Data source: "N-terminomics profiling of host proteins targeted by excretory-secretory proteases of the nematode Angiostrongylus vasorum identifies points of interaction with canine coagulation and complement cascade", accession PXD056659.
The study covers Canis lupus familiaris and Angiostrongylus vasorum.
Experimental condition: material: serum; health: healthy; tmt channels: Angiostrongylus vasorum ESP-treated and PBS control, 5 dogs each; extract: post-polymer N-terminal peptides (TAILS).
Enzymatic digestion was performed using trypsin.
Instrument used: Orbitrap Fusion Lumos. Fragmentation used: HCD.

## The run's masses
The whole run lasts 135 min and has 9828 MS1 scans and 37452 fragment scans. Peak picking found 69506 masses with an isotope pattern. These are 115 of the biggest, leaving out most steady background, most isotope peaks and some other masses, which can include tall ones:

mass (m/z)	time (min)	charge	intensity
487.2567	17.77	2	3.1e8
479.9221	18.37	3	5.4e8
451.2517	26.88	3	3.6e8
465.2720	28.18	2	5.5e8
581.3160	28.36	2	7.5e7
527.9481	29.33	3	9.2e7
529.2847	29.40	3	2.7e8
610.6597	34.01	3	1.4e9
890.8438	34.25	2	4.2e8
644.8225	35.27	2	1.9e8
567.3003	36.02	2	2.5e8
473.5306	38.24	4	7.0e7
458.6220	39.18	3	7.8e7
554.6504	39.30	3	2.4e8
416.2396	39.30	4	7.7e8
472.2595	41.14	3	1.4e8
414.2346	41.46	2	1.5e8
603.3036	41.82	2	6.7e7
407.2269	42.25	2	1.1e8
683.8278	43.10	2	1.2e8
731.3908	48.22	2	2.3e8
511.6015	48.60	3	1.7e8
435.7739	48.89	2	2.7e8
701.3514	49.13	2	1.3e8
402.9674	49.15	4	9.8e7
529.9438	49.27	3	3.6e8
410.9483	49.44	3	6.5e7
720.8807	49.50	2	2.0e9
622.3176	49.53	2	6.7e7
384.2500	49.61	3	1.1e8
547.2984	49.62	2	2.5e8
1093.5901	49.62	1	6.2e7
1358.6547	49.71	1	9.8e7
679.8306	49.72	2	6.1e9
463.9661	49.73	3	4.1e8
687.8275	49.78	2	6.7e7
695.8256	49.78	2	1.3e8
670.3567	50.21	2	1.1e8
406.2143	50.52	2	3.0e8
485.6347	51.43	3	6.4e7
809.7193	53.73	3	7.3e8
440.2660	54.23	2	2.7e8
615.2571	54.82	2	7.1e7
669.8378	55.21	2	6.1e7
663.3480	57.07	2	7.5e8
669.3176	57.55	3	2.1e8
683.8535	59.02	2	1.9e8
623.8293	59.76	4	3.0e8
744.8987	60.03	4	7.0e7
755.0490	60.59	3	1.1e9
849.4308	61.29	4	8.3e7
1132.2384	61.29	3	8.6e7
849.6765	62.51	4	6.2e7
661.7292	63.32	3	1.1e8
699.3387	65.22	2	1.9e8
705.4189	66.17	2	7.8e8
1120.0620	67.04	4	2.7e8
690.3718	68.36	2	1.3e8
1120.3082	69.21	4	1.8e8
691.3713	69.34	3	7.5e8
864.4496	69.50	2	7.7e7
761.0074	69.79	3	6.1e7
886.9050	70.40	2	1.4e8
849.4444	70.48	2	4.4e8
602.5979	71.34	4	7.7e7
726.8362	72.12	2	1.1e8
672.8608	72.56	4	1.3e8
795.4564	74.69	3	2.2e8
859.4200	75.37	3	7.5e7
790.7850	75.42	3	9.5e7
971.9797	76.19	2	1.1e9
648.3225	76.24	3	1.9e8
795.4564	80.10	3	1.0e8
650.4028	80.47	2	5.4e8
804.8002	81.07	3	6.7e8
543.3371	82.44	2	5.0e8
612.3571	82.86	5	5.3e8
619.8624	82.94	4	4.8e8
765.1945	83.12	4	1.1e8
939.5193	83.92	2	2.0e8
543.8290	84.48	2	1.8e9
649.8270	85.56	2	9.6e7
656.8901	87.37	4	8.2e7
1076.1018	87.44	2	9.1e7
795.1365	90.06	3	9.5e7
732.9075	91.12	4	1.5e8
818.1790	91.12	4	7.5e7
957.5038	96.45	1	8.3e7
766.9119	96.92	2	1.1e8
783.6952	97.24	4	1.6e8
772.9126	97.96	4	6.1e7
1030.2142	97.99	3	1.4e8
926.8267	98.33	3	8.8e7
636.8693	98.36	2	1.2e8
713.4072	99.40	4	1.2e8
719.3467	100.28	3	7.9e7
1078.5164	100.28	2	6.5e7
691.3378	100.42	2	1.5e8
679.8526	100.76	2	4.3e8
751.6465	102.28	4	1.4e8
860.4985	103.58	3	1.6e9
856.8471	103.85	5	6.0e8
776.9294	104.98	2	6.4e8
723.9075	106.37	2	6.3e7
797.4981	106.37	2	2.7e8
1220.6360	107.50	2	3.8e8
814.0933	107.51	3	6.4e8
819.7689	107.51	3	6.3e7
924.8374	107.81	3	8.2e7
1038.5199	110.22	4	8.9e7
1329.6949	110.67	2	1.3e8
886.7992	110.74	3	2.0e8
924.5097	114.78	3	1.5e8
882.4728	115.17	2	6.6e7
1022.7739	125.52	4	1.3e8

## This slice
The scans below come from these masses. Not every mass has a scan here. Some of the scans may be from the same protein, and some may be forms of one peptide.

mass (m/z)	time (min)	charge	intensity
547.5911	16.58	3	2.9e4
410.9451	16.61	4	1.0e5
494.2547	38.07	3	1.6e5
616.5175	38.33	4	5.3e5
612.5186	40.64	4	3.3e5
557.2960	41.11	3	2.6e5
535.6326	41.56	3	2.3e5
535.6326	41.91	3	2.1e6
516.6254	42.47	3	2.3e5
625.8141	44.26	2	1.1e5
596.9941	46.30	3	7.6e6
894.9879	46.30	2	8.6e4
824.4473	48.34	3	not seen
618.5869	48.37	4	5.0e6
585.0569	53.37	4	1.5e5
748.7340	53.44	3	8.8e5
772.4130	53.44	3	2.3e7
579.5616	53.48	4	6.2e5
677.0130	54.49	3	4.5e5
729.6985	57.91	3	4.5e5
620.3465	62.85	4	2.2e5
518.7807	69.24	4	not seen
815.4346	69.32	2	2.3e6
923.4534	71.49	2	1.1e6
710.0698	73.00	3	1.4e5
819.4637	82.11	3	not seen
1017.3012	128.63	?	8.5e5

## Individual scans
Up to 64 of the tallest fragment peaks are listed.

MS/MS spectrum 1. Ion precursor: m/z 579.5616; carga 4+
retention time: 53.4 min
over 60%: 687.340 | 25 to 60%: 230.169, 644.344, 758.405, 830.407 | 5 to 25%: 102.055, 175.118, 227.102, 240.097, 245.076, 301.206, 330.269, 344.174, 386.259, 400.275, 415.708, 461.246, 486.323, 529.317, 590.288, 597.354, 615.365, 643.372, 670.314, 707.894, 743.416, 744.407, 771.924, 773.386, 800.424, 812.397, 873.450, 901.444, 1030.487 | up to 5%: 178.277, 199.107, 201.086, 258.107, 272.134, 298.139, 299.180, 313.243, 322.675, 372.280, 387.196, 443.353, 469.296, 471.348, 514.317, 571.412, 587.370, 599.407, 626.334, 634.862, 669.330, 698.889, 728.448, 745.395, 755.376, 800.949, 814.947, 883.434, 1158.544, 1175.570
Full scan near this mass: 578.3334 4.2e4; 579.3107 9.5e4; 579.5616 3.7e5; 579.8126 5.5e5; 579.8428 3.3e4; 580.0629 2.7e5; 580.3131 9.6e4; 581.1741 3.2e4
Interpretation: (tmt)-AVEDEGAEQK(tmt)IPEATNR, 99%
Fragment matches:
mz,ion
175.118,y(1)
461.246,y(4)
590.288,y(5)
687.340,y(6)
344.174,y(6)++
800.424,y(7)
643.372,y(9)++
707.894,y(10)++
743.416,y(11)++
771.924,y(12)++
301.206,b(1)
400.275,b(2)
529.317,b(3)
644.344,b(4)
773.386,b(5)
830.407,b(6)
901.444,b(7)
1030.487,b(8)
1158.544,b(9)
758.405,b(10)++
814.947,b(11)++
272.134,y(2)-NH3
669.330,y(6)-H2O
670.314,y(6)-NH3
634.862,y(9)-NH3++
698.889,y(10)-H2O++
626.334,b(4)-H2O
755.376,b(5)-H2O
812.397,b(6)-H2O
883.434,b(7)-H2O
372.280,a(2)
745.395,a(5)
873.450,a(7)
199.107,int. PE-CO
201.086,int. AE
227.102,int. PE
240.097,int. EQ-H2O
245.076,int. ED
258.107,int. EQ
298.139,int. PEA
443.353,int. K(tmt)I-CO
471.348,int. K(tmt)I
486.323,int. QK(tmt)
597.354,int. EQK(tmt)-H2O
599.407,int. QK(tmt)I
615.365,int. EQK(tmt)
728.448,int. EQK(tmt)I
102.055,imm. E
230.169,tag ion

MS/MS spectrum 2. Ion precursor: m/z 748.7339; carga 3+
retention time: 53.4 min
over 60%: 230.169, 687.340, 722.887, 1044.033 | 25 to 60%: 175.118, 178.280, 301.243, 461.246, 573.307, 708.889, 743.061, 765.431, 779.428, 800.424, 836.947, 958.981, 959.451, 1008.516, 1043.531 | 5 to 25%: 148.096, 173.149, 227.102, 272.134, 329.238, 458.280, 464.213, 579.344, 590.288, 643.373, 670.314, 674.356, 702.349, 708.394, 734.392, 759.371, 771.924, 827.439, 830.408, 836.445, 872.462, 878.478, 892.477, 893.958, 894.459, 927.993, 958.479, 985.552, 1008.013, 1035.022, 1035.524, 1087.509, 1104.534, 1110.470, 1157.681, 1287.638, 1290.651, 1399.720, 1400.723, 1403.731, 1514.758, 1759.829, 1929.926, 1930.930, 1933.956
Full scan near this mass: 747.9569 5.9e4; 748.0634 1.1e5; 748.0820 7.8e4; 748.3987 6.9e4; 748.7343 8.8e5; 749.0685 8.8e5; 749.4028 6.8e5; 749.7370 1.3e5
Relative to scan 1, the neutral mass is about 71.04 Da lighter. The peaks in common include that scan's y(1), y(4), y(5), y(6), y(7), y(9)++ and y(12)++. Moved by the same mass: scan 1's b(2) to 329.238 (b(1) here), b(3) to 458.280 (b(2) here), b(4) to 573.307 (b(3) here), b(5) to 702.349 (b(4) here), b(6) to 759.371 (b(5) here).
Interpretation: (tmt)-VEDEGAEQK(tmt)IPEATNR, 99%
Fragment matches:
mz,ion
175.118,y(1)
461.246,y(4)
590.288,y(5)
687.340,y(6)
800.424,y(7)
1157.681,y(8)
579.344,y(8)++
643.373,y(9)++
771.924,y(12)++
836.445,y(13)++
893.958,y(14)++
958.479,y(15)++
329.238,b(1)
458.280,b(2)
573.307,b(3)
702.349,b(4)
759.371,b(5)
830.408,b(6)
959.451,b(7)
1087.509,b(8)
722.887,b(9)++
779.428,b(10)++
892.477,b(12)++
927.993,b(13)++
272.134,y(2)-NH3
670.314,y(6)-NH3
827.439,y(13)-H2O++
301.243,a(1)
674.356,a(4)
743.061,precursor-NH3+++
227.102,int. PE
230.169,tag ion
836.947,y(13)++ isotope
894.459,y(14)++ isotope
958.981,y(15)++ isotope

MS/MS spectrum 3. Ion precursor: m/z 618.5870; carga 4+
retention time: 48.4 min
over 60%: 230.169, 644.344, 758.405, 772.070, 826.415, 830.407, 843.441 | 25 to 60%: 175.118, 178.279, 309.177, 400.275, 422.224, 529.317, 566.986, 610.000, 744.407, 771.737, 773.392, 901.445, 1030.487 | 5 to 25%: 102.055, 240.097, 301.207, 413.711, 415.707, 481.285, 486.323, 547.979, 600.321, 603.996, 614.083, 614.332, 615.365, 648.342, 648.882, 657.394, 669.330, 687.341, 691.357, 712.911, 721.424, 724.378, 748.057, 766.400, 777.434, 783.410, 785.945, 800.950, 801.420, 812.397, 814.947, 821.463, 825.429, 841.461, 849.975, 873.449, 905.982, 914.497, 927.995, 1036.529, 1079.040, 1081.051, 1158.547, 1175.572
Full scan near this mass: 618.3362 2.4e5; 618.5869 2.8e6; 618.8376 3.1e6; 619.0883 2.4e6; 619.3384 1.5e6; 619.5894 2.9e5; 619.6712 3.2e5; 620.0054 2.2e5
Relative to scan 1, the neutral mass is about 156.10 Da heavier. The peaks in common include scan 1's b(5), b(6), b(7), b(8), b(9), b(10)++, b(11)++ and y(1). Moved by the same mass, divided by the ion's charge: that scan's y(6) to 843.441 (y(7) here), y(6)++ to 422.224 (y(7)++ here), y(9)++ to 721.424 (y(10)++ here), y(10)++ to 785.945 (y(11)++ here), y(11)++ to 821.463 (y(12)++ here).
Interpretation: (tmt)-AVEDEGAEQK(tmt)IPEATNRR, 99%
Fragment matches:
mz,ion
175.118,y(1)
309.177,y(5)++
843.441,y(7)
422.224,y(7)++
657.394,y(9)++
721.424,y(10)++
481.285,y(10)+++
785.945,y(11)++
821.463,y(12)++
547.979,y(12)+++
849.975,y(13)++
566.986,y(13)+++
914.497,y(14)++
610.000,y(14)+++
648.342,y(15)+++
1036.529,y(16)++
691.357,y(16)+++
724.378,y(17)+++
301.207,b(1)
400.275,b(2)
529.317,b(3)
644.344,b(4)
773.392,b(5)
830.407,b(6)
901.445,b(7)
1030.487,b(8)
1158.547,b(9)
758.405,b(10)++
814.947,b(11)++
927.995,b(13)++
600.321,y(5)-NH3
825.429,y(7)-H2O
826.415,y(7)-NH3
413.711,y(7)-NH3++
648.882,y(9)-NH3++
712.911,y(10)-NH3++
777.434,y(11)-NH3++
841.461,y(13)-NH3++
905.982,y(14)-NH3++
812.397,b(6)-H2O
873.449,a(7)
614.083,precursor-H2O++++
614.332,precursor-NH3++++
486.323,int. QK(tmt)
615.365,int. EQK(tmt)
669.330,int. PEATNR
102.055,imm. E
230.169,tag ion

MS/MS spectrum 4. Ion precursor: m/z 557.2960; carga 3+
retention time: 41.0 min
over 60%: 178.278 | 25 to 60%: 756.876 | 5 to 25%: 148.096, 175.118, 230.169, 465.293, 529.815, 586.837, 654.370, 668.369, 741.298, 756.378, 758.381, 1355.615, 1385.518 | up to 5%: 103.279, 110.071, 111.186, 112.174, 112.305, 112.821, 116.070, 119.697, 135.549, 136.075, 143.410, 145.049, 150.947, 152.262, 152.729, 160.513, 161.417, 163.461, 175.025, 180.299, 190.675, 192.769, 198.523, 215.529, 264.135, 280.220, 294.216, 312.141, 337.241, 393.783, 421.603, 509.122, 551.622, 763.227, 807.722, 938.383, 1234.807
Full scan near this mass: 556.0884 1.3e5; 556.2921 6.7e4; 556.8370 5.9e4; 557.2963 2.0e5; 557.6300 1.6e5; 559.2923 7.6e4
Interpretation: (tmt)-K(tmt)NLDENYC(cam)R, 99%
Fragment matches:
mz,ion
175.118,y(1)
741.298,y(5)
294.216,b(1)++
465.293,b(4)++
529.815,b(5)++
586.837,b(6)++
668.369,b(7)++
551.622,precursor-NH3+++
136.075,imm. Y
230.169,tag ion

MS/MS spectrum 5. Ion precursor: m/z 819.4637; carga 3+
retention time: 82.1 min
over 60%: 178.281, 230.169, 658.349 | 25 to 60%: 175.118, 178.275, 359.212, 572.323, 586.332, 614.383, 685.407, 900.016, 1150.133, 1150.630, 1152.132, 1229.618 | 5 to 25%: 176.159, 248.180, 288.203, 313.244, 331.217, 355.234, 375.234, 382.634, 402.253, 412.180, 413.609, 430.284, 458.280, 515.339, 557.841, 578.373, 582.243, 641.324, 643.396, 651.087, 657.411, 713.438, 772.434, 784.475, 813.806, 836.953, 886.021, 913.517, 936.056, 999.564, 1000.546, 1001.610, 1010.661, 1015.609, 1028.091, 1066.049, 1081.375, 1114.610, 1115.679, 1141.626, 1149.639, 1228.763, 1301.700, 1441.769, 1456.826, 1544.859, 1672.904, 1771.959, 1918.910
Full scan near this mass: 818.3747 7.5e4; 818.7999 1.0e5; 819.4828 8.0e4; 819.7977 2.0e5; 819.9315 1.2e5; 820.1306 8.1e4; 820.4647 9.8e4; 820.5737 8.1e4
Interpretation: (tmt)-EVQVVESGEDLVK(tmt)PGGSLR, 75%
Fragment matches:
mz,ion
175.118,y(1)
288.203,y(2)
375.234,y(3)
578.373,y(9)++
1456.826,y(12)
772.434,y(13)++
1672.904,y(14)
836.953,y(14)++
1771.959,y(15)
359.212,b(1)
458.280,b(2)
685.407,b(4)
784.475,b(5)
913.517,b(6)
1000.546,b(7)
1141.626,b(18)++
331.217,a(1)
430.284,a(2)
657.411,a(4)
230.169,tag ion

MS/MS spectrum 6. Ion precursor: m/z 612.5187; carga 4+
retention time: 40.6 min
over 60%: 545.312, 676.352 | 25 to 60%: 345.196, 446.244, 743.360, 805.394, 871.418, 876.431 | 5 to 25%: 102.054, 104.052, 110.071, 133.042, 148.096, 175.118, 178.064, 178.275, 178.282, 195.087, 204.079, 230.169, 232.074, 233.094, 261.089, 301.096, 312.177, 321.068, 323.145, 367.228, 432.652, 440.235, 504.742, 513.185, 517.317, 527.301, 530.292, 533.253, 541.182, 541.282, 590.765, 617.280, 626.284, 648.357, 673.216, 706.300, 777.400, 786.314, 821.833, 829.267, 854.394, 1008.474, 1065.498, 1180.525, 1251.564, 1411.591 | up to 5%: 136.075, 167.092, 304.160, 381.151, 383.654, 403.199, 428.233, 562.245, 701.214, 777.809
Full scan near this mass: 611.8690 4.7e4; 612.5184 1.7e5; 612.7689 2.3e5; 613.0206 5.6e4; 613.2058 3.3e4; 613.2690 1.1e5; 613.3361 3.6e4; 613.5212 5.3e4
Interpretation: (tmt)-DTVMEAC(cam)C(cam)ADGHQMATQHR, 99%
Fragment matches:
mz,ion
175.118,y(1)
312.177,y(2)
440.235,y(3)
541.282,y(4)
743.360,y(6)
871.418,y(7)
1008.474,y(8)
504.742,y(8)++
1065.498,y(9)
533.253,y(9)++
1180.525,y(10)
590.765,y(10)++
1251.564,y(11)
626.284,y(11)++
1411.591,y(12)
706.300,y(12)++
786.314,y(13)++
821.833,y(14)++
345.196,b(1)
446.244,b(2)
545.312,b(3)
676.352,b(4)
805.394,b(5)
876.431,b(6)
854.394,y(7)-NH3
617.280,y(11)-H2O++
428.233,b(2)-H2O
527.301,b(3)-H2O
517.317,a(3)
648.357,a(4)
777.400,a(5)
167.092,int. GH-CO
195.087,int. GH
204.079,int. AC(cam)-CO
232.074,int. AC(cam)
233.094,int. ME-CO
261.089,int. ME
321.068,int. C(cam)C(cam)
323.145,int. GHQ
381.151,int. ADGH
102.054,imm. E
104.052,imm. M
110.071,imm. H
133.042,imm. C(cam)
230.169,tag ion

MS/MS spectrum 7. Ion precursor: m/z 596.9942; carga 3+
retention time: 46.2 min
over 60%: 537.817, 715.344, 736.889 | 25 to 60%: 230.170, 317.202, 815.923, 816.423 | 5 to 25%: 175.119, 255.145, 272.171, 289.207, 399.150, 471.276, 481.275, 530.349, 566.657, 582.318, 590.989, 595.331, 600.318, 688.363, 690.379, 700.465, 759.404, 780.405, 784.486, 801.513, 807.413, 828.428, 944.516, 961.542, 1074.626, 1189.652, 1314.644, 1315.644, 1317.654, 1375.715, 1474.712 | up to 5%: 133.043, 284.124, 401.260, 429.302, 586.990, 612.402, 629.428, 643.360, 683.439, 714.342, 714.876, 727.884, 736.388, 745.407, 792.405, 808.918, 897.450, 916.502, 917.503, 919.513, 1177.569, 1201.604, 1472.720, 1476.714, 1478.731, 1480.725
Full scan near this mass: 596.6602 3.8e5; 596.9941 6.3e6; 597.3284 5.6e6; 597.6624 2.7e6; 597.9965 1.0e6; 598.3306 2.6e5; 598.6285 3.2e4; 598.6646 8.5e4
Interpretation: (tmt)-SPGEDIC(cam)TAK(tmt)PR, 99%
Fragment matches:
mz,ion
175.119,y(1)
272.171,y(2)
629.428,y(3)
700.465,y(4)
801.513,y(5)
401.260,y(5)++
961.542,y(6)
481.275,y(6)++
1074.626,y(7)
537.817,y(7)++
1189.652,y(8)
595.331,y(8)++
1375.715,y(10)
688.363,y(10)++
736.889,y(11)++
317.202,b(1)
471.276,b(3)
600.318,b(4)
715.344,b(5)
828.428,b(6)
759.404,b(10)++
255.145,y(2)-NH3
612.402,y(3)-NH3
683.439,y(4)-NH3
784.486,y(5)-NH3
944.516,y(6)-NH3
727.884,y(11)-H2O++
289.207,a(1)
590.989,precursor-H2O+++
284.124,int. PGE
399.150,int. PGED
429.302,int. AK(tmt)
530.349,int. TAK(tmt)
690.379,int. C(cam)TAK(tmt)
133.043,imm. C(cam)
230.170,tag ion

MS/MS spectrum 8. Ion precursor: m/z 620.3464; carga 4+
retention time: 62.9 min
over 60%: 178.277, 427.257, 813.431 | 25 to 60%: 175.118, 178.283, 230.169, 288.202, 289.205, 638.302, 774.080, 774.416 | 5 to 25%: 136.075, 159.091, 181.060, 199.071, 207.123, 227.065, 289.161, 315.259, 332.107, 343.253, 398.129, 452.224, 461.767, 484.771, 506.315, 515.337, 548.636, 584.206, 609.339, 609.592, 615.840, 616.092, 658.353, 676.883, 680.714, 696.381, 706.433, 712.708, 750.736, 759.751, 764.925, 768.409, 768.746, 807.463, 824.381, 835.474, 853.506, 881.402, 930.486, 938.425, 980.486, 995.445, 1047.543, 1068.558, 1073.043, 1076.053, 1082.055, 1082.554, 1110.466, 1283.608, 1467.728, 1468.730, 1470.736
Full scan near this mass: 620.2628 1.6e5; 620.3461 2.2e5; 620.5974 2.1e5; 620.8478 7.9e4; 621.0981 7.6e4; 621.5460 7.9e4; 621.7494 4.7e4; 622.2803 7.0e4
Interpretation: (tmt)-IYLSEC(cam)K(tmt)TGN(deam)GK(tmt)TYR, 99%
Fragment matches:
mz,ion
175.118,y(1)
853.506,y(5)
427.257,y(5)++
484.771,y(6)++
548.636,y(10)+++
930.486,y(12)++
658.353,y(13)+++
1068.558,y(14)++
712.708,y(14)+++
343.253,b(1)
506.315,b(2)
706.433,b(4)
835.474,b(5)
676.883,b(7)++
813.431,b(10)++
680.714,b(12)+++
768.746,b(14)+++
315.259,a(1)
615.840,precursor-H2O++++
616.092,precursor-NH3++++
136.075,imm. Y
230.169,tag ion

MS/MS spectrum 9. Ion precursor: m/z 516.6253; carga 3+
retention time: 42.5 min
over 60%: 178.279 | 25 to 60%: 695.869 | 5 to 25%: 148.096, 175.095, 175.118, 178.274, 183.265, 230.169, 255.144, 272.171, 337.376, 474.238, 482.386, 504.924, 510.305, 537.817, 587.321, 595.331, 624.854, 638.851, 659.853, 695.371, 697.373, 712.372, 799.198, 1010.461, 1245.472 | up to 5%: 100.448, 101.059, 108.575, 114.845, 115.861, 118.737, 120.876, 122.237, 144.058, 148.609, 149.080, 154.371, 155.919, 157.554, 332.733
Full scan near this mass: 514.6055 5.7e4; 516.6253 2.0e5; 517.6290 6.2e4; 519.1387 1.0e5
Compared with scan 7, the neutral mass is about 241.11 Da lighter. The peaks in common include scan 7's y(1), y(2), y(7)++ and y(8)++. Shifted by that mass, divided by the ion's charge: that scan's b(5) to 474.238 (b(2) here), b(6) to 587.321 (b(3) here), b(10)++ to 638.851 (b(7)++ here).
Interpretation: (tmt)-EDIC(cam)TAK(tmt)PR, 99%
Fragment matches:
mz,ion
175.118,y(1)
272.171,y(2)
537.817,y(7)++
595.331,y(8)++
474.238,b(2)
587.321,b(3)
638.851,b(7)++
255.144,y(2)-NH3
230.169,tag ion

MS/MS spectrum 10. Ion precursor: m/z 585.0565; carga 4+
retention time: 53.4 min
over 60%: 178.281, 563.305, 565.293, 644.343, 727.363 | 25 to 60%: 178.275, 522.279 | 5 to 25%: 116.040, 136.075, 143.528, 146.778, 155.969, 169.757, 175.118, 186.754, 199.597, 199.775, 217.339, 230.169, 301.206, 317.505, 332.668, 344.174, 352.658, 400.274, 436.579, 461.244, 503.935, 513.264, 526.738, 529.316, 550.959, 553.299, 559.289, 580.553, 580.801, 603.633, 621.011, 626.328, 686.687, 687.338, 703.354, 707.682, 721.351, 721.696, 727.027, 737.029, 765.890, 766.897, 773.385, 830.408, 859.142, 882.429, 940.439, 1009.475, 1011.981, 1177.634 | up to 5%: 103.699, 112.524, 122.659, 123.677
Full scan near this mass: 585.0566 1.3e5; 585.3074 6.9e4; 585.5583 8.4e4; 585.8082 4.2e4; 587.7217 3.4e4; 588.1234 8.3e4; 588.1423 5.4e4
Against scan 1, the neutral mass is about 21.98 Da heavier. Recurring here: scan 1's b(3), b(4), b(5), b(6), y(1), y(4), y(6) and y(6)++.
Interpretation: (tmt)-AVEDEGAEQK(tmt)IPEATNR plus a sodium ion in place of a proton (+21.982 Da), site not determined, 90%
Fragment matches:
mz,ion
175.118,y(1)
461.244,y(4)
687.338,y(6)
344.174,y(6)++
522.279,y(12)+++
565.293,y(13)+++
603.633,y(14)+++
301.206,b(1)
400.274,b(2)
529.316,b(3)
644.343,b(4)
773.385,b(5)
830.408,b(6)
626.328,b(4)-H2O
580.553,precursor-H2O++++
580.801,precursor-NH3++++
230.169,tag ion

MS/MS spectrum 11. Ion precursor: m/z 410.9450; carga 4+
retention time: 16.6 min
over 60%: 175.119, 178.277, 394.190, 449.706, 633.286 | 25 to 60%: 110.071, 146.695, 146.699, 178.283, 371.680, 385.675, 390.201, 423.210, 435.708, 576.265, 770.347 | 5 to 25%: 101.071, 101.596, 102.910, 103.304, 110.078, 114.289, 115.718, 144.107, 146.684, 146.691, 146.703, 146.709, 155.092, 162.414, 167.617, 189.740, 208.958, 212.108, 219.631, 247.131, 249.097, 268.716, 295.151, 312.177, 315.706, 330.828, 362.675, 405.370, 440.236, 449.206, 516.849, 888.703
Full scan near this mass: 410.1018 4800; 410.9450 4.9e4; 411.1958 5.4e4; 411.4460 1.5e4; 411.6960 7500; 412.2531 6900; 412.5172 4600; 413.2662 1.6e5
Against scan 6, this peptide measures about 806.29 Da lighter. Recurring here: scan 6's y(1), y(2) and y(3).
Interpretation: (tmt)-C(cam)ADGHQMATQHR, 99%
Fragment matches:
mz,ion
175.119,y(1)
312.177,y(2)
440.236,y(3)
390.201,b(1)
576.265,b(3)
633.286,b(4)
770.347,b(5)
385.675,b(5)++
449.706,b(6)++
295.151,y(2)-NH3
423.210,y(3)-NH3
212.108,y(3)-NH3++
101.071,imm. Q
110.071,imm. H

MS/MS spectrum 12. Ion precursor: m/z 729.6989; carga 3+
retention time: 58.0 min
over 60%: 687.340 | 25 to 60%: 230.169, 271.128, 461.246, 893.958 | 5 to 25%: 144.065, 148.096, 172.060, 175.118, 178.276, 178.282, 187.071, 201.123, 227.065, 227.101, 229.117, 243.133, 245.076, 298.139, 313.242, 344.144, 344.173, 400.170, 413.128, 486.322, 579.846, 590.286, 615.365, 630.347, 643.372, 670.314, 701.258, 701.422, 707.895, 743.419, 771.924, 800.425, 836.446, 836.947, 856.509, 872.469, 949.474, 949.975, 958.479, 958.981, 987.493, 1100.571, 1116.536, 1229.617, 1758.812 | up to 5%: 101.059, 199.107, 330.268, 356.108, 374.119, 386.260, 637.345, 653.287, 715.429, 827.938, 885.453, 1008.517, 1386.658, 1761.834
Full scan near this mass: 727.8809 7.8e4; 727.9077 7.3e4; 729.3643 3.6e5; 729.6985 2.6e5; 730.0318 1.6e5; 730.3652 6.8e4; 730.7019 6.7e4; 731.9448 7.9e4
Interpretation: (tmt)-AVEDEGAEQK(succ)IPEATNR selected as M+1, 40%
Fragment matches:
mz,ion
175.118,y(1)
461.246,y(4)
590.286,y(5)
687.340,y(6)
344.173,y(6)++
800.425,y(7)
1386.658,b(10)
949.474,b(15)++
670.314,y(6)-NH3
298.139,int. PEA
344.144,int. VED
356.108,int. EDE-H2O
374.119,int. EDE
230.169,tag ion
949.975,b(15)++ isotope

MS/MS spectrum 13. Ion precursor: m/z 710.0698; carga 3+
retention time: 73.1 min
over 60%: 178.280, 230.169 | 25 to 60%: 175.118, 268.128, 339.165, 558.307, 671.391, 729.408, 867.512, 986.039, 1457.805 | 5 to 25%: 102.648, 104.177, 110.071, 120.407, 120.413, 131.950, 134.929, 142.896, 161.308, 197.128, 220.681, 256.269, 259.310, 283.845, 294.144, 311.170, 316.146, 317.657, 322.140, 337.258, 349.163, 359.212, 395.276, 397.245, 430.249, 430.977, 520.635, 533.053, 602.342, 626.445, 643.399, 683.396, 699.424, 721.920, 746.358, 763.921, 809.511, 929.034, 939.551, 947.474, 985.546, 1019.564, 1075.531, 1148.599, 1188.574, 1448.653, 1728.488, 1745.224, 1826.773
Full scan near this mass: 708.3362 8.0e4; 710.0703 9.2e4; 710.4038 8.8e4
Interpretation: (tmt)-EAQLPVIENK(tmt)VC(cam)NR, 99%
Fragment matches:
mz,ion
175.118,y(1)
1019.564,y(6)
1148.599,y(7)
1457.805,y(10)
729.408,y(10)++
359.212,b(1)
430.249,b(2)
558.307,b(3)
671.391,b(4)
867.512,b(6)
643.399,a(4)
230.169,tag ion

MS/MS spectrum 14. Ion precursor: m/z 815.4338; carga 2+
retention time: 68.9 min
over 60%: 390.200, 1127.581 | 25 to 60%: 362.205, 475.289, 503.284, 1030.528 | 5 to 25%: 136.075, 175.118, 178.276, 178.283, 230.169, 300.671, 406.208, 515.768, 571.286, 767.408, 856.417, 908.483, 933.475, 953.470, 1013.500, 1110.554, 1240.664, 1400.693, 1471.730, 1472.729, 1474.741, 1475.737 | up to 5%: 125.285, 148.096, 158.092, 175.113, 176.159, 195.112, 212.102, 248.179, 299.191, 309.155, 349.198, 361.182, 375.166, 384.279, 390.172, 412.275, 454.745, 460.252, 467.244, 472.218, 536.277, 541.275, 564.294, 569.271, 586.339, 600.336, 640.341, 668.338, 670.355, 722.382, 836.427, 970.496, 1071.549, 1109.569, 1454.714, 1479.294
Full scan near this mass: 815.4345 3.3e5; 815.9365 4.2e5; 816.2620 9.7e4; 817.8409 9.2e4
Interpretation: (tmt)-C(cam)LPPPNYVVADR, 99%
Fragment matches:
mz,ion
175.118,y(1)
361.182,y(3)
460.252,y(4)
722.382,y(6)
836.427,y(7)
933.475,y(8)
467.244,y(8)++
1030.528,y(9)
515.768,y(9)++
1127.581,y(10)
564.294,y(10)++
1240.664,y(11)
390.200,b(1)
503.284,b(2)
600.336,b(3)
908.483,b(6)
1071.549,b(7)
158.092,y(1)-NH3
1013.500,y(9)-NH3
1109.569,y(10)-H2O
1110.554,y(10)-NH3
362.205,a(1)
475.289,a(2)
195.112,int. PP
212.102,int. PN
309.155,int. PPN
375.166,int. PNY
406.208,int. PPPN
472.218,int. PPNY
569.271,int. PPPNY
571.286,int. PPNYV
668.338,int. PPPNYV
670.355,int. PPNYVV
136.075,imm. Y
230.169,tag ion

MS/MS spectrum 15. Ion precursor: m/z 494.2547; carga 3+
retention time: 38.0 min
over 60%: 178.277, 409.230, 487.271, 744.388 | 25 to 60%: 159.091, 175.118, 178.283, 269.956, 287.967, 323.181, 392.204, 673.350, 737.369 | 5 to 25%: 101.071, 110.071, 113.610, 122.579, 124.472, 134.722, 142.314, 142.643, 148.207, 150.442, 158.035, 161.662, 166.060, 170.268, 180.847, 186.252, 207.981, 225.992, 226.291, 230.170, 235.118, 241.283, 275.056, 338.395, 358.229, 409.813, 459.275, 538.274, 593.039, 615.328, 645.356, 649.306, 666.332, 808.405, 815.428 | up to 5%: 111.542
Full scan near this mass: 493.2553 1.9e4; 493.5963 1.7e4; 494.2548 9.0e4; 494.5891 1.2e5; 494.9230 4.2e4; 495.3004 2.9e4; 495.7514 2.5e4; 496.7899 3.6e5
Interpretation: (tmt)-QEWAAQEPHR, 99%
Fragment matches:
mz,ion
175.118,y(1)
409.230,y(3)
538.274,y(4)
666.332,y(5)
737.369,y(6)
808.405,y(7)
358.229,b(1)
487.271,b(2)
673.350,b(3)
744.388,b(4)
815.428,b(5)
392.204,y(3)-NH3
649.306,y(5)-NH3
459.275,a(2)
645.356,a(3)
235.118,int. PH
101.071,imm. Q
110.071,imm. H
159.091,imm. W
230.170,tag ion

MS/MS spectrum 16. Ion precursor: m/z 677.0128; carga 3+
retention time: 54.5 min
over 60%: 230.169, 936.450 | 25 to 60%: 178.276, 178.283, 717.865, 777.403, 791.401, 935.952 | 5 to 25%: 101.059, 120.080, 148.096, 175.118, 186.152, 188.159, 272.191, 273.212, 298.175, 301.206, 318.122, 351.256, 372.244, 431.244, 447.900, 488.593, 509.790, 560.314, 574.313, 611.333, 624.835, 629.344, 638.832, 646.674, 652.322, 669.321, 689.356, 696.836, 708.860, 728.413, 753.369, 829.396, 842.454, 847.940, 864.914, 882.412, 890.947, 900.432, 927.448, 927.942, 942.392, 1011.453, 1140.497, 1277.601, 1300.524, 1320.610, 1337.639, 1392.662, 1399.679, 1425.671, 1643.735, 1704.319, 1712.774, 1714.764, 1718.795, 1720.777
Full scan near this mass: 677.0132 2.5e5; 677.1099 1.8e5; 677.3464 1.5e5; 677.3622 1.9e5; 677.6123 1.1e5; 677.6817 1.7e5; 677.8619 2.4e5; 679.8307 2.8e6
Interpretation: (tmt)-AAK(tmt)C(cam)EEETGFIC(cam)R, 99%
Fragment matches:
mz,ion
175.118,y(1)
652.322,y(5)
753.369,y(6)
882.412,y(7)
1011.453,y(8)
1140.497,y(9)
1300.524,y(10)
829.396,y(11)++
864.914,y(12)++
301.206,b(1)
372.244,b(2)
509.790,b(5)++
574.313,b(6)++
638.832,b(7)++
689.356,b(8)++
717.865,b(9)++
791.401,b(10)++
847.940,b(11)++
318.122,y(2)-NH3
708.860,b(9)-H2O++
273.212,a(1)
120.080,imm. F
230.169,tag ion

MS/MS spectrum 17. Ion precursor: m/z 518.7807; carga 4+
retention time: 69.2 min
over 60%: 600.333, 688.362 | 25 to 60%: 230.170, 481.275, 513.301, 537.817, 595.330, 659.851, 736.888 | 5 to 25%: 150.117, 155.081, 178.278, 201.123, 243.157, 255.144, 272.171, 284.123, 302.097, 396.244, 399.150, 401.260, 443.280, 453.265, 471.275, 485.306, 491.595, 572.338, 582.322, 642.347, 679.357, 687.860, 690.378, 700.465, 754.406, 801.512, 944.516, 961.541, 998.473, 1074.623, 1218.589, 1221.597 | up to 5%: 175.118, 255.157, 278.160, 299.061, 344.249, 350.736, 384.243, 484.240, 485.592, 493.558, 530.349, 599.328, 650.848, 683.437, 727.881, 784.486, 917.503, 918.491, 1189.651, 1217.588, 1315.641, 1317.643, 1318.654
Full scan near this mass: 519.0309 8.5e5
Against scan 7, this peptide measures about 283.13 Da heavier. Recurring here: scan 7's y(6), y(6)++, y(7), y(7)++, y(8), y(8)++, y(10)++ and y(11)++. Moved by the same mass: scan 7's b(1) to 600.333 (b(3) here), b(3) to 754.406 (b(5) here), b(5) to 998.473 (b(7) here).
Interpretation: (tmt)-PWSPGEDIC(cam)TAK(tmt)PR, 99%
Fragment matches:
mz,ion
175.118,y(1)
272.171,y(2)
700.465,y(4)
350.736,y(4)++
801.512,y(5)
401.260,y(5)++
961.541,y(6)
481.275,y(6)++
1074.623,y(7)
537.817,y(7)++
1189.651,y(8)
595.330,y(8)++
659.851,y(9)++
688.362,y(10)++
736.888,y(11)++
491.595,y(11)+++
513.301,b(2)
600.333,b(3)
754.406,b(5)
998.473,b(7)
255.144,y(2)-NH3
683.437,y(4)-NH3
784.486,y(5)-NH3
944.516,y(6)-NH3
650.848,y(9)-H2O++
679.357,y(10)-H2O++
727.881,y(11)-H2O++
582.322,b(3)-H2O
485.306,a(2)
572.338,a(3)
155.081,int. PG
284.123,int. PGE
302.097,int. GED
399.150,int. PGED
530.349,int. TAK(tmt)
690.378,int. C(cam)TAK(tmt)
230.170,tag ion

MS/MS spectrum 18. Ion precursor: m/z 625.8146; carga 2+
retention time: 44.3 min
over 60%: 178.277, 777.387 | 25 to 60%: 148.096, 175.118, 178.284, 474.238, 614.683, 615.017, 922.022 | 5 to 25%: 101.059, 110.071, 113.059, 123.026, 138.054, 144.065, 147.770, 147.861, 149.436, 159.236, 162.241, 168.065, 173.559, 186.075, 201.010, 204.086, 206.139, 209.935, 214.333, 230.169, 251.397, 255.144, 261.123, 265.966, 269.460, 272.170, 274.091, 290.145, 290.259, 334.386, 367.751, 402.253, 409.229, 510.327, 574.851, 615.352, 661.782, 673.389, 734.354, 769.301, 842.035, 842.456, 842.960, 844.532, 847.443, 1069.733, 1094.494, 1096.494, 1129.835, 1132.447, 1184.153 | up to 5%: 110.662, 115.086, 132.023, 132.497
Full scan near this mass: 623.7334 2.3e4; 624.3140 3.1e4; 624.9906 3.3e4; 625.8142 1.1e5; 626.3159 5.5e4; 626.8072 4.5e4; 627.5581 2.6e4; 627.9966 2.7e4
Interpretation: (tmt)-EDPYLNDR, 98%
Fragment matches:
mz,ion
175.118,y(1)
290.145,y(2)
777.387,y(6)
474.238,b(2)
734.354,b(4)
847.443,b(5)
230.169,tag ion

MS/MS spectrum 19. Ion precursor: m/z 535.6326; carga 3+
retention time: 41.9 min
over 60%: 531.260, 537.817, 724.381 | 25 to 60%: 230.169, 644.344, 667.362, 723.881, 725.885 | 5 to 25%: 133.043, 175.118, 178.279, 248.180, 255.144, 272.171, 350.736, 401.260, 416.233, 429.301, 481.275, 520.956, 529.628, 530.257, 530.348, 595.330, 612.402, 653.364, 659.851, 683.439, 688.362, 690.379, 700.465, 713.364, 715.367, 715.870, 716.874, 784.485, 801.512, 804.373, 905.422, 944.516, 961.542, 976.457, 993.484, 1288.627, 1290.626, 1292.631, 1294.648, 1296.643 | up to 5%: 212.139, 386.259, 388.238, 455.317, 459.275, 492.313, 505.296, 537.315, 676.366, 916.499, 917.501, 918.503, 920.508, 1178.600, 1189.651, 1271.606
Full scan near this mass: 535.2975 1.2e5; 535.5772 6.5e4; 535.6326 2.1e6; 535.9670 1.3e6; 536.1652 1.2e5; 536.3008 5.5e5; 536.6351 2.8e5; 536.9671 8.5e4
Against scan 9, the neutral mass is about 57.02 Da heavier. Shared peaks include scan 9's y(1), y(2), y(7)++ and y(8)++. Shifted by that mass, divided by the ion's charge: scan 9's b(2) to 531.260 (b(3) here), b(3) to 644.344 (b(4) here), b(7)++ to 667.362 (b(8)++ here).
Interpretation: (tmt)-GEDIC(cam)TAK(tmt)PR, 99%
Fragment matches:
mz,ion
175.118,y(1)
272.171,y(2)
700.465,y(4)
350.736,y(4)++
801.512,y(5)
401.260,y(5)++
961.542,y(6)
481.275,y(6)++
537.817,y(7)++
1189.651,y(8)
595.330,y(8)++
659.851,y(9)++
416.233,b(2)
531.260,b(3)
644.344,b(4)
804.373,b(5)
905.422,b(6)
976.457,b(7)
667.362,b(8)++
255.144,y(2)-NH3
612.402,y(3)-NH3
683.439,y(4)-NH3
784.485,y(5)-NH3
944.516,y(6)-NH3
388.238,a(2)
529.628,precursor-H2O+++
429.301,int. AK(tmt)
455.317,int. K(tmt)P
530.348,int. TAK(tmt)
690.379,int. C(cam)TAK(tmt)
133.043,imm. C(cam)
230.169,tag ion

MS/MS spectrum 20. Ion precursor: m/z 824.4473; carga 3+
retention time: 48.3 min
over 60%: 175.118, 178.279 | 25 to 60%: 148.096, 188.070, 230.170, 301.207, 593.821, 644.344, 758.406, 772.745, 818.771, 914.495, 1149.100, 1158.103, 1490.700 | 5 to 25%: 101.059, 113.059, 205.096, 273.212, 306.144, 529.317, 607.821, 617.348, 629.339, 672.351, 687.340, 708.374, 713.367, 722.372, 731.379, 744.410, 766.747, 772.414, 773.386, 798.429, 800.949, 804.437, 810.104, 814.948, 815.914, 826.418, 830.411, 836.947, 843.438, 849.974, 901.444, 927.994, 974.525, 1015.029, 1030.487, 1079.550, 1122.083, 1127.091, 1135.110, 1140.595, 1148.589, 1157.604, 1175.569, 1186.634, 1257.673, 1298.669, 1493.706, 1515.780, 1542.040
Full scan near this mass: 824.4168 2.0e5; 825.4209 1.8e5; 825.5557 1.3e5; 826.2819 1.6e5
Same neutral mass as scan 3, at another charge and at about the same time. The peaks in common include scan 3's b(8), b(10)++, b(11)++, b(13)++, y(1), y(7), y(13)++ and y(14)++.
Interpretation: (tmt)-AVEDEGAEQK(tmt)IPEATNRR, 99%
Fragment matches:
mz,ion
175.118,y(1)
617.348,y(5)
843.438,y(7)
849.974,y(13)++
914.495,y(14)++
301.207,b(1)
529.317,b(3)
644.344,b(4)
773.386,b(5)
830.411,b(6)
901.444,b(7)
1030.487,b(8)
758.406,b(10)++
814.948,b(11)++
927.994,b(13)++
1149.100,b(17)++
826.418,y(7)-NH3
1140.595,b(17)-NH3++
273.212,a(1)
818.771,precursor-NH3+++
230.170,tag ion

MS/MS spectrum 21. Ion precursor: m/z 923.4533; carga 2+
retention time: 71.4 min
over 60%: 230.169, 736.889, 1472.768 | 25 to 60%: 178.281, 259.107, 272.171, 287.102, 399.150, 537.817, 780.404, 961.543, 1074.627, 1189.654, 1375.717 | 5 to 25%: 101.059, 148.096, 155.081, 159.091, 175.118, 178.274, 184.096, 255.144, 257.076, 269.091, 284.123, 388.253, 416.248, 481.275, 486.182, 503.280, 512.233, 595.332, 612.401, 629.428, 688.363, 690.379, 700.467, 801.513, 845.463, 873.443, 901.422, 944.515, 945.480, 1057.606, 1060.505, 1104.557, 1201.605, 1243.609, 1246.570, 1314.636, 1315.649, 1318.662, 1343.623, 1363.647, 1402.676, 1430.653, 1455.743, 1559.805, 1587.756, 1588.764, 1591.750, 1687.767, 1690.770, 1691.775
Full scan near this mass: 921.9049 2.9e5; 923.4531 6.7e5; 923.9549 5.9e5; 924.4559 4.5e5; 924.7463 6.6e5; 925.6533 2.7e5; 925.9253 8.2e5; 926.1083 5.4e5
Relative to scan 7, the neutral mass is about 56.93 Da heavier. The peaks in common include scan 7's y(1) and y(2). Moved by the same mass: that scan's y(8) to 1246.570 (y(10) here).
Interpretation: (tmt)-WSPGEDIC(cam)TAK(succ)PR, 90%
Fragment matches:
mz,ion
175.118,y(1)
272.171,y(2)
945.480,y(7)
1060.505,y(8)
1246.570,y(10)
1343.623,y(11)
1430.653,y(12)
416.248,b(1)
503.280,b(2)
901.422,b(6)
255.144,y(2)-NH3
388.253,a(1)
159.091,imm. W
230.169,tag ion

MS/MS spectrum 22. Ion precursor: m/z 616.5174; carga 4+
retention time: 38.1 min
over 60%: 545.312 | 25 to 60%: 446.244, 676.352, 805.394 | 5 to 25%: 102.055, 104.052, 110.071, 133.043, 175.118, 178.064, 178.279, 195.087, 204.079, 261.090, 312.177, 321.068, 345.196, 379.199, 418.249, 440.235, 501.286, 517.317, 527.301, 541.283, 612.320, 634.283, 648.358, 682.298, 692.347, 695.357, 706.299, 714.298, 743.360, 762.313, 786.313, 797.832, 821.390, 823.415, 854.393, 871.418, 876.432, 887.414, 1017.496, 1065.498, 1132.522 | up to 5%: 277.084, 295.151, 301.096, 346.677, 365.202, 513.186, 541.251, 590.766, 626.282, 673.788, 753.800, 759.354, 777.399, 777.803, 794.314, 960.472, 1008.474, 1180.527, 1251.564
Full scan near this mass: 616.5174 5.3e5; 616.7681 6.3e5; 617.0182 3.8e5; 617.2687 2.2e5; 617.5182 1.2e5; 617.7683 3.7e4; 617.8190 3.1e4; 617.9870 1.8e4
Compared with scan 6, this peptide measures about 15.99 Da heavier. Shared peaks include that scan's y(8), y(9), y(10), y(10)++, y(11), y(11)++, y(12)++ and y(13)++. Shifted by that mass: scan 6's b(4) to 692.347, b(5) to 821.390.
Interpretation: (tmt)-DTVM(ox)EAC(cam)C(cam)ADGHQMATQHR, 99%
Fragment matches:
mz,ion
175.118,y(1)
312.177,y(2)
440.235,y(3)
541.283,y(4)
612.320,y(5)
743.360,y(6)
871.418,y(7)
1008.474,y(8)
1065.498,y(9)
1180.527,y(10)
590.766,y(10)++
1251.564,y(11)
626.282,y(11)++
706.299,y(12)++
786.313,y(13)++
345.196,b(1)
446.244,b(2)
545.312,b(3)
692.347,b(4)
821.390,b(5)
295.151,y(2)-NH3
854.393,y(7)-NH3
777.803,y(13)-NH3++
527.301,b(3)-H2O
418.249,a(2)
517.317,a(3)
195.087,int. GH
277.084,int. M(ox)E
321.068,int. C(cam)C(cam)
102.055,imm. E
104.052,imm. M
110.071,imm. H
133.043,imm. C(cam)

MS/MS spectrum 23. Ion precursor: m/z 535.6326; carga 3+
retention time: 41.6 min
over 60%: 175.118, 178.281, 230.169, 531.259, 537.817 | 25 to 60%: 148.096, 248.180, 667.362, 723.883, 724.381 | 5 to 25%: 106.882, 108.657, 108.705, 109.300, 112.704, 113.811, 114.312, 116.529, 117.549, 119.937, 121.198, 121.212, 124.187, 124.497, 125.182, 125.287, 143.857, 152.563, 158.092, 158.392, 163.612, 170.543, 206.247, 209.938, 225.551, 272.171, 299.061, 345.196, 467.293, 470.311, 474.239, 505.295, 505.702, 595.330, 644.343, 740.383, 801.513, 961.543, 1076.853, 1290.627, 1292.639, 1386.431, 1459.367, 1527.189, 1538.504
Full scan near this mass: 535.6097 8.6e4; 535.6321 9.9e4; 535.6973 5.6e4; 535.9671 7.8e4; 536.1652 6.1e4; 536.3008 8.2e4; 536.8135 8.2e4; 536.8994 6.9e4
Same precursor as scan 19 and at about the same time. Recurring here: scan 19's b(4), b(8)++, y(1), y(2), y(5), y(6), y(7)++ and y(8)++.
Interpretation: (tmt)-GEDIC(cam)TAK(tmt)PR, 99%
Fragment matches:
mz,ion
175.118,y(1)
272.171,y(2)
801.513,y(5)
961.543,y(6)
537.817,y(7)++
595.330,y(8)++
531.259,b(3)
644.343,b(4)
667.362,b(8)++
158.092,y(1)-NH3
230.169,tag ion

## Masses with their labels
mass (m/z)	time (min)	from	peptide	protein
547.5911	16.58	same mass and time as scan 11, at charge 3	(tmt)-C(cam)ADGHQMATQHR	FBLN1
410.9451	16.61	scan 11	(tmt)-C(cam)ADGHQMATQHR	FBLN1
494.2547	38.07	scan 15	(tmt)-QEWAAQEPHR	PLG
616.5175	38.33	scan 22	(tmt)-DTVM(ox)EAC(cam)C(cam)ADGHQMATQHR	FBLN1
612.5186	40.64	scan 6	(tmt)-DTVMEAC(cam)C(cam)ADGHQMATQHR	FBLN1
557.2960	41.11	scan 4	(tmt)-K(tmt)NLDENYC(cam)R	PLG
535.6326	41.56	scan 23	(tmt)-GEDIC(cam)TAK(tmt)PR	Antithrombin-III (A0A8C0M2D1)
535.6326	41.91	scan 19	(tmt)-GEDIC(cam)TAK(tmt)PR	Antithrombin-III (A0A8C0M2D1)
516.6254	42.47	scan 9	(tmt)-EDIC(cam)TAK(tmt)PR	Antithrombin-III (A0A8C0M2D1)
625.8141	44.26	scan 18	(tmt)-EDPYLNDR	FBLN1
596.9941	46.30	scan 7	(tmt)-SPGEDIC(cam)TAK(tmt)PR	Antithrombin-III (A0A8C0M2D1)
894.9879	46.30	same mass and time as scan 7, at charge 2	(tmt)-SPGEDIC(cam)TAK(tmt)PR	Antithrombin-III (A0A8C0M2D1)
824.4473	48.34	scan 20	(tmt)-AVEDEGAEQK(tmt)IPEATNRR	Antithrombin-III (A0A8C0M2D1)
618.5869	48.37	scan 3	(tmt)-AVEDEGAEQK(tmt)IPEATNRR	Antithrombin-III (A0A8C0M2D1)
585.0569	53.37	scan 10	(tmt)-AVEDEGAEQK(tmt)IPEATNR plus a sodium ion in place of a proton (+21.982 Da), site not determined	Antithrombin-III (A0A8C0M2D1)
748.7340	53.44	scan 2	(tmt)-VEDEGAEQK(tmt)IPEATNR	Antithrombin-III (A0A8C0M2D1)
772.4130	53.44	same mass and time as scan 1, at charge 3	(tmt)-AVEDEGAEQK(tmt)IPEATNR	Antithrombin-III (A0A8C0M2D1)
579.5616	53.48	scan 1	(tmt)-AVEDEGAEQK(tmt)IPEATNR	Antithrombin-III (A0A8C0M2D1)
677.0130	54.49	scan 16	(tmt)-AAK(tmt)C(cam)EEETGFIC(cam)R	PLG
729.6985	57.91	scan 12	(tmt)-AVEDEGAEQK(succ)IPEATNR selected as M+1 (only a guess)	Antithrombin-III (A0A8C0M2D1), if the peptide is right
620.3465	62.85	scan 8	(tmt)-IYLSEC(cam)K(tmt)TGN(deam)GK(tmt)TYR	PLG
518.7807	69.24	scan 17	(tmt)-PWSPGEDIC(cam)TAK(tmt)PR	Antithrombin-III (A0A8C0M2D1)
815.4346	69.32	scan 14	(tmt)-C(cam)LPPPNYVVADR	PLG
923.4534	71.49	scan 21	(tmt)-WSPGEDIC(cam)TAK(succ)PR	Antithrombin-III (A0A8C0M2D1)
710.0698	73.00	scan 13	(tmt)-EAQLPVIENK(tmt)VC(cam)NR	PLG
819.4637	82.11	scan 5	(tmt)-EVQVVESGEDLVK(tmt)PGGSLR (uncertain)	-
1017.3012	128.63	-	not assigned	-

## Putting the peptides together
- Scans 1, 2, 3, 7, 9, 10, 17, 19, 20, 21 and 23: 8 peptides of Antithrombin-III (A0A8C0M2D1, Canis lupus). These scans cover residues 1189-1202 and 1219-1236 of its 1621 residues. Scan 12 may belong here too.
- Scans 4, 8, 13, 14, 15 and 16: 6 peptides of Plasminogen (PLG, A0A8C0N481, Canis lupus). These scans cover residues 50-62, 98-112, 317-325, 505-514, 687-698 and 720-733 of its 812 residues.
- Scans 6, 11, 18 and 22: 3 peptides of Fibulin-1 (FBLN1, A0A8P0P8W2, Canis lupus). These scans cover residues 86-104 and 231-238 of its 762 residues.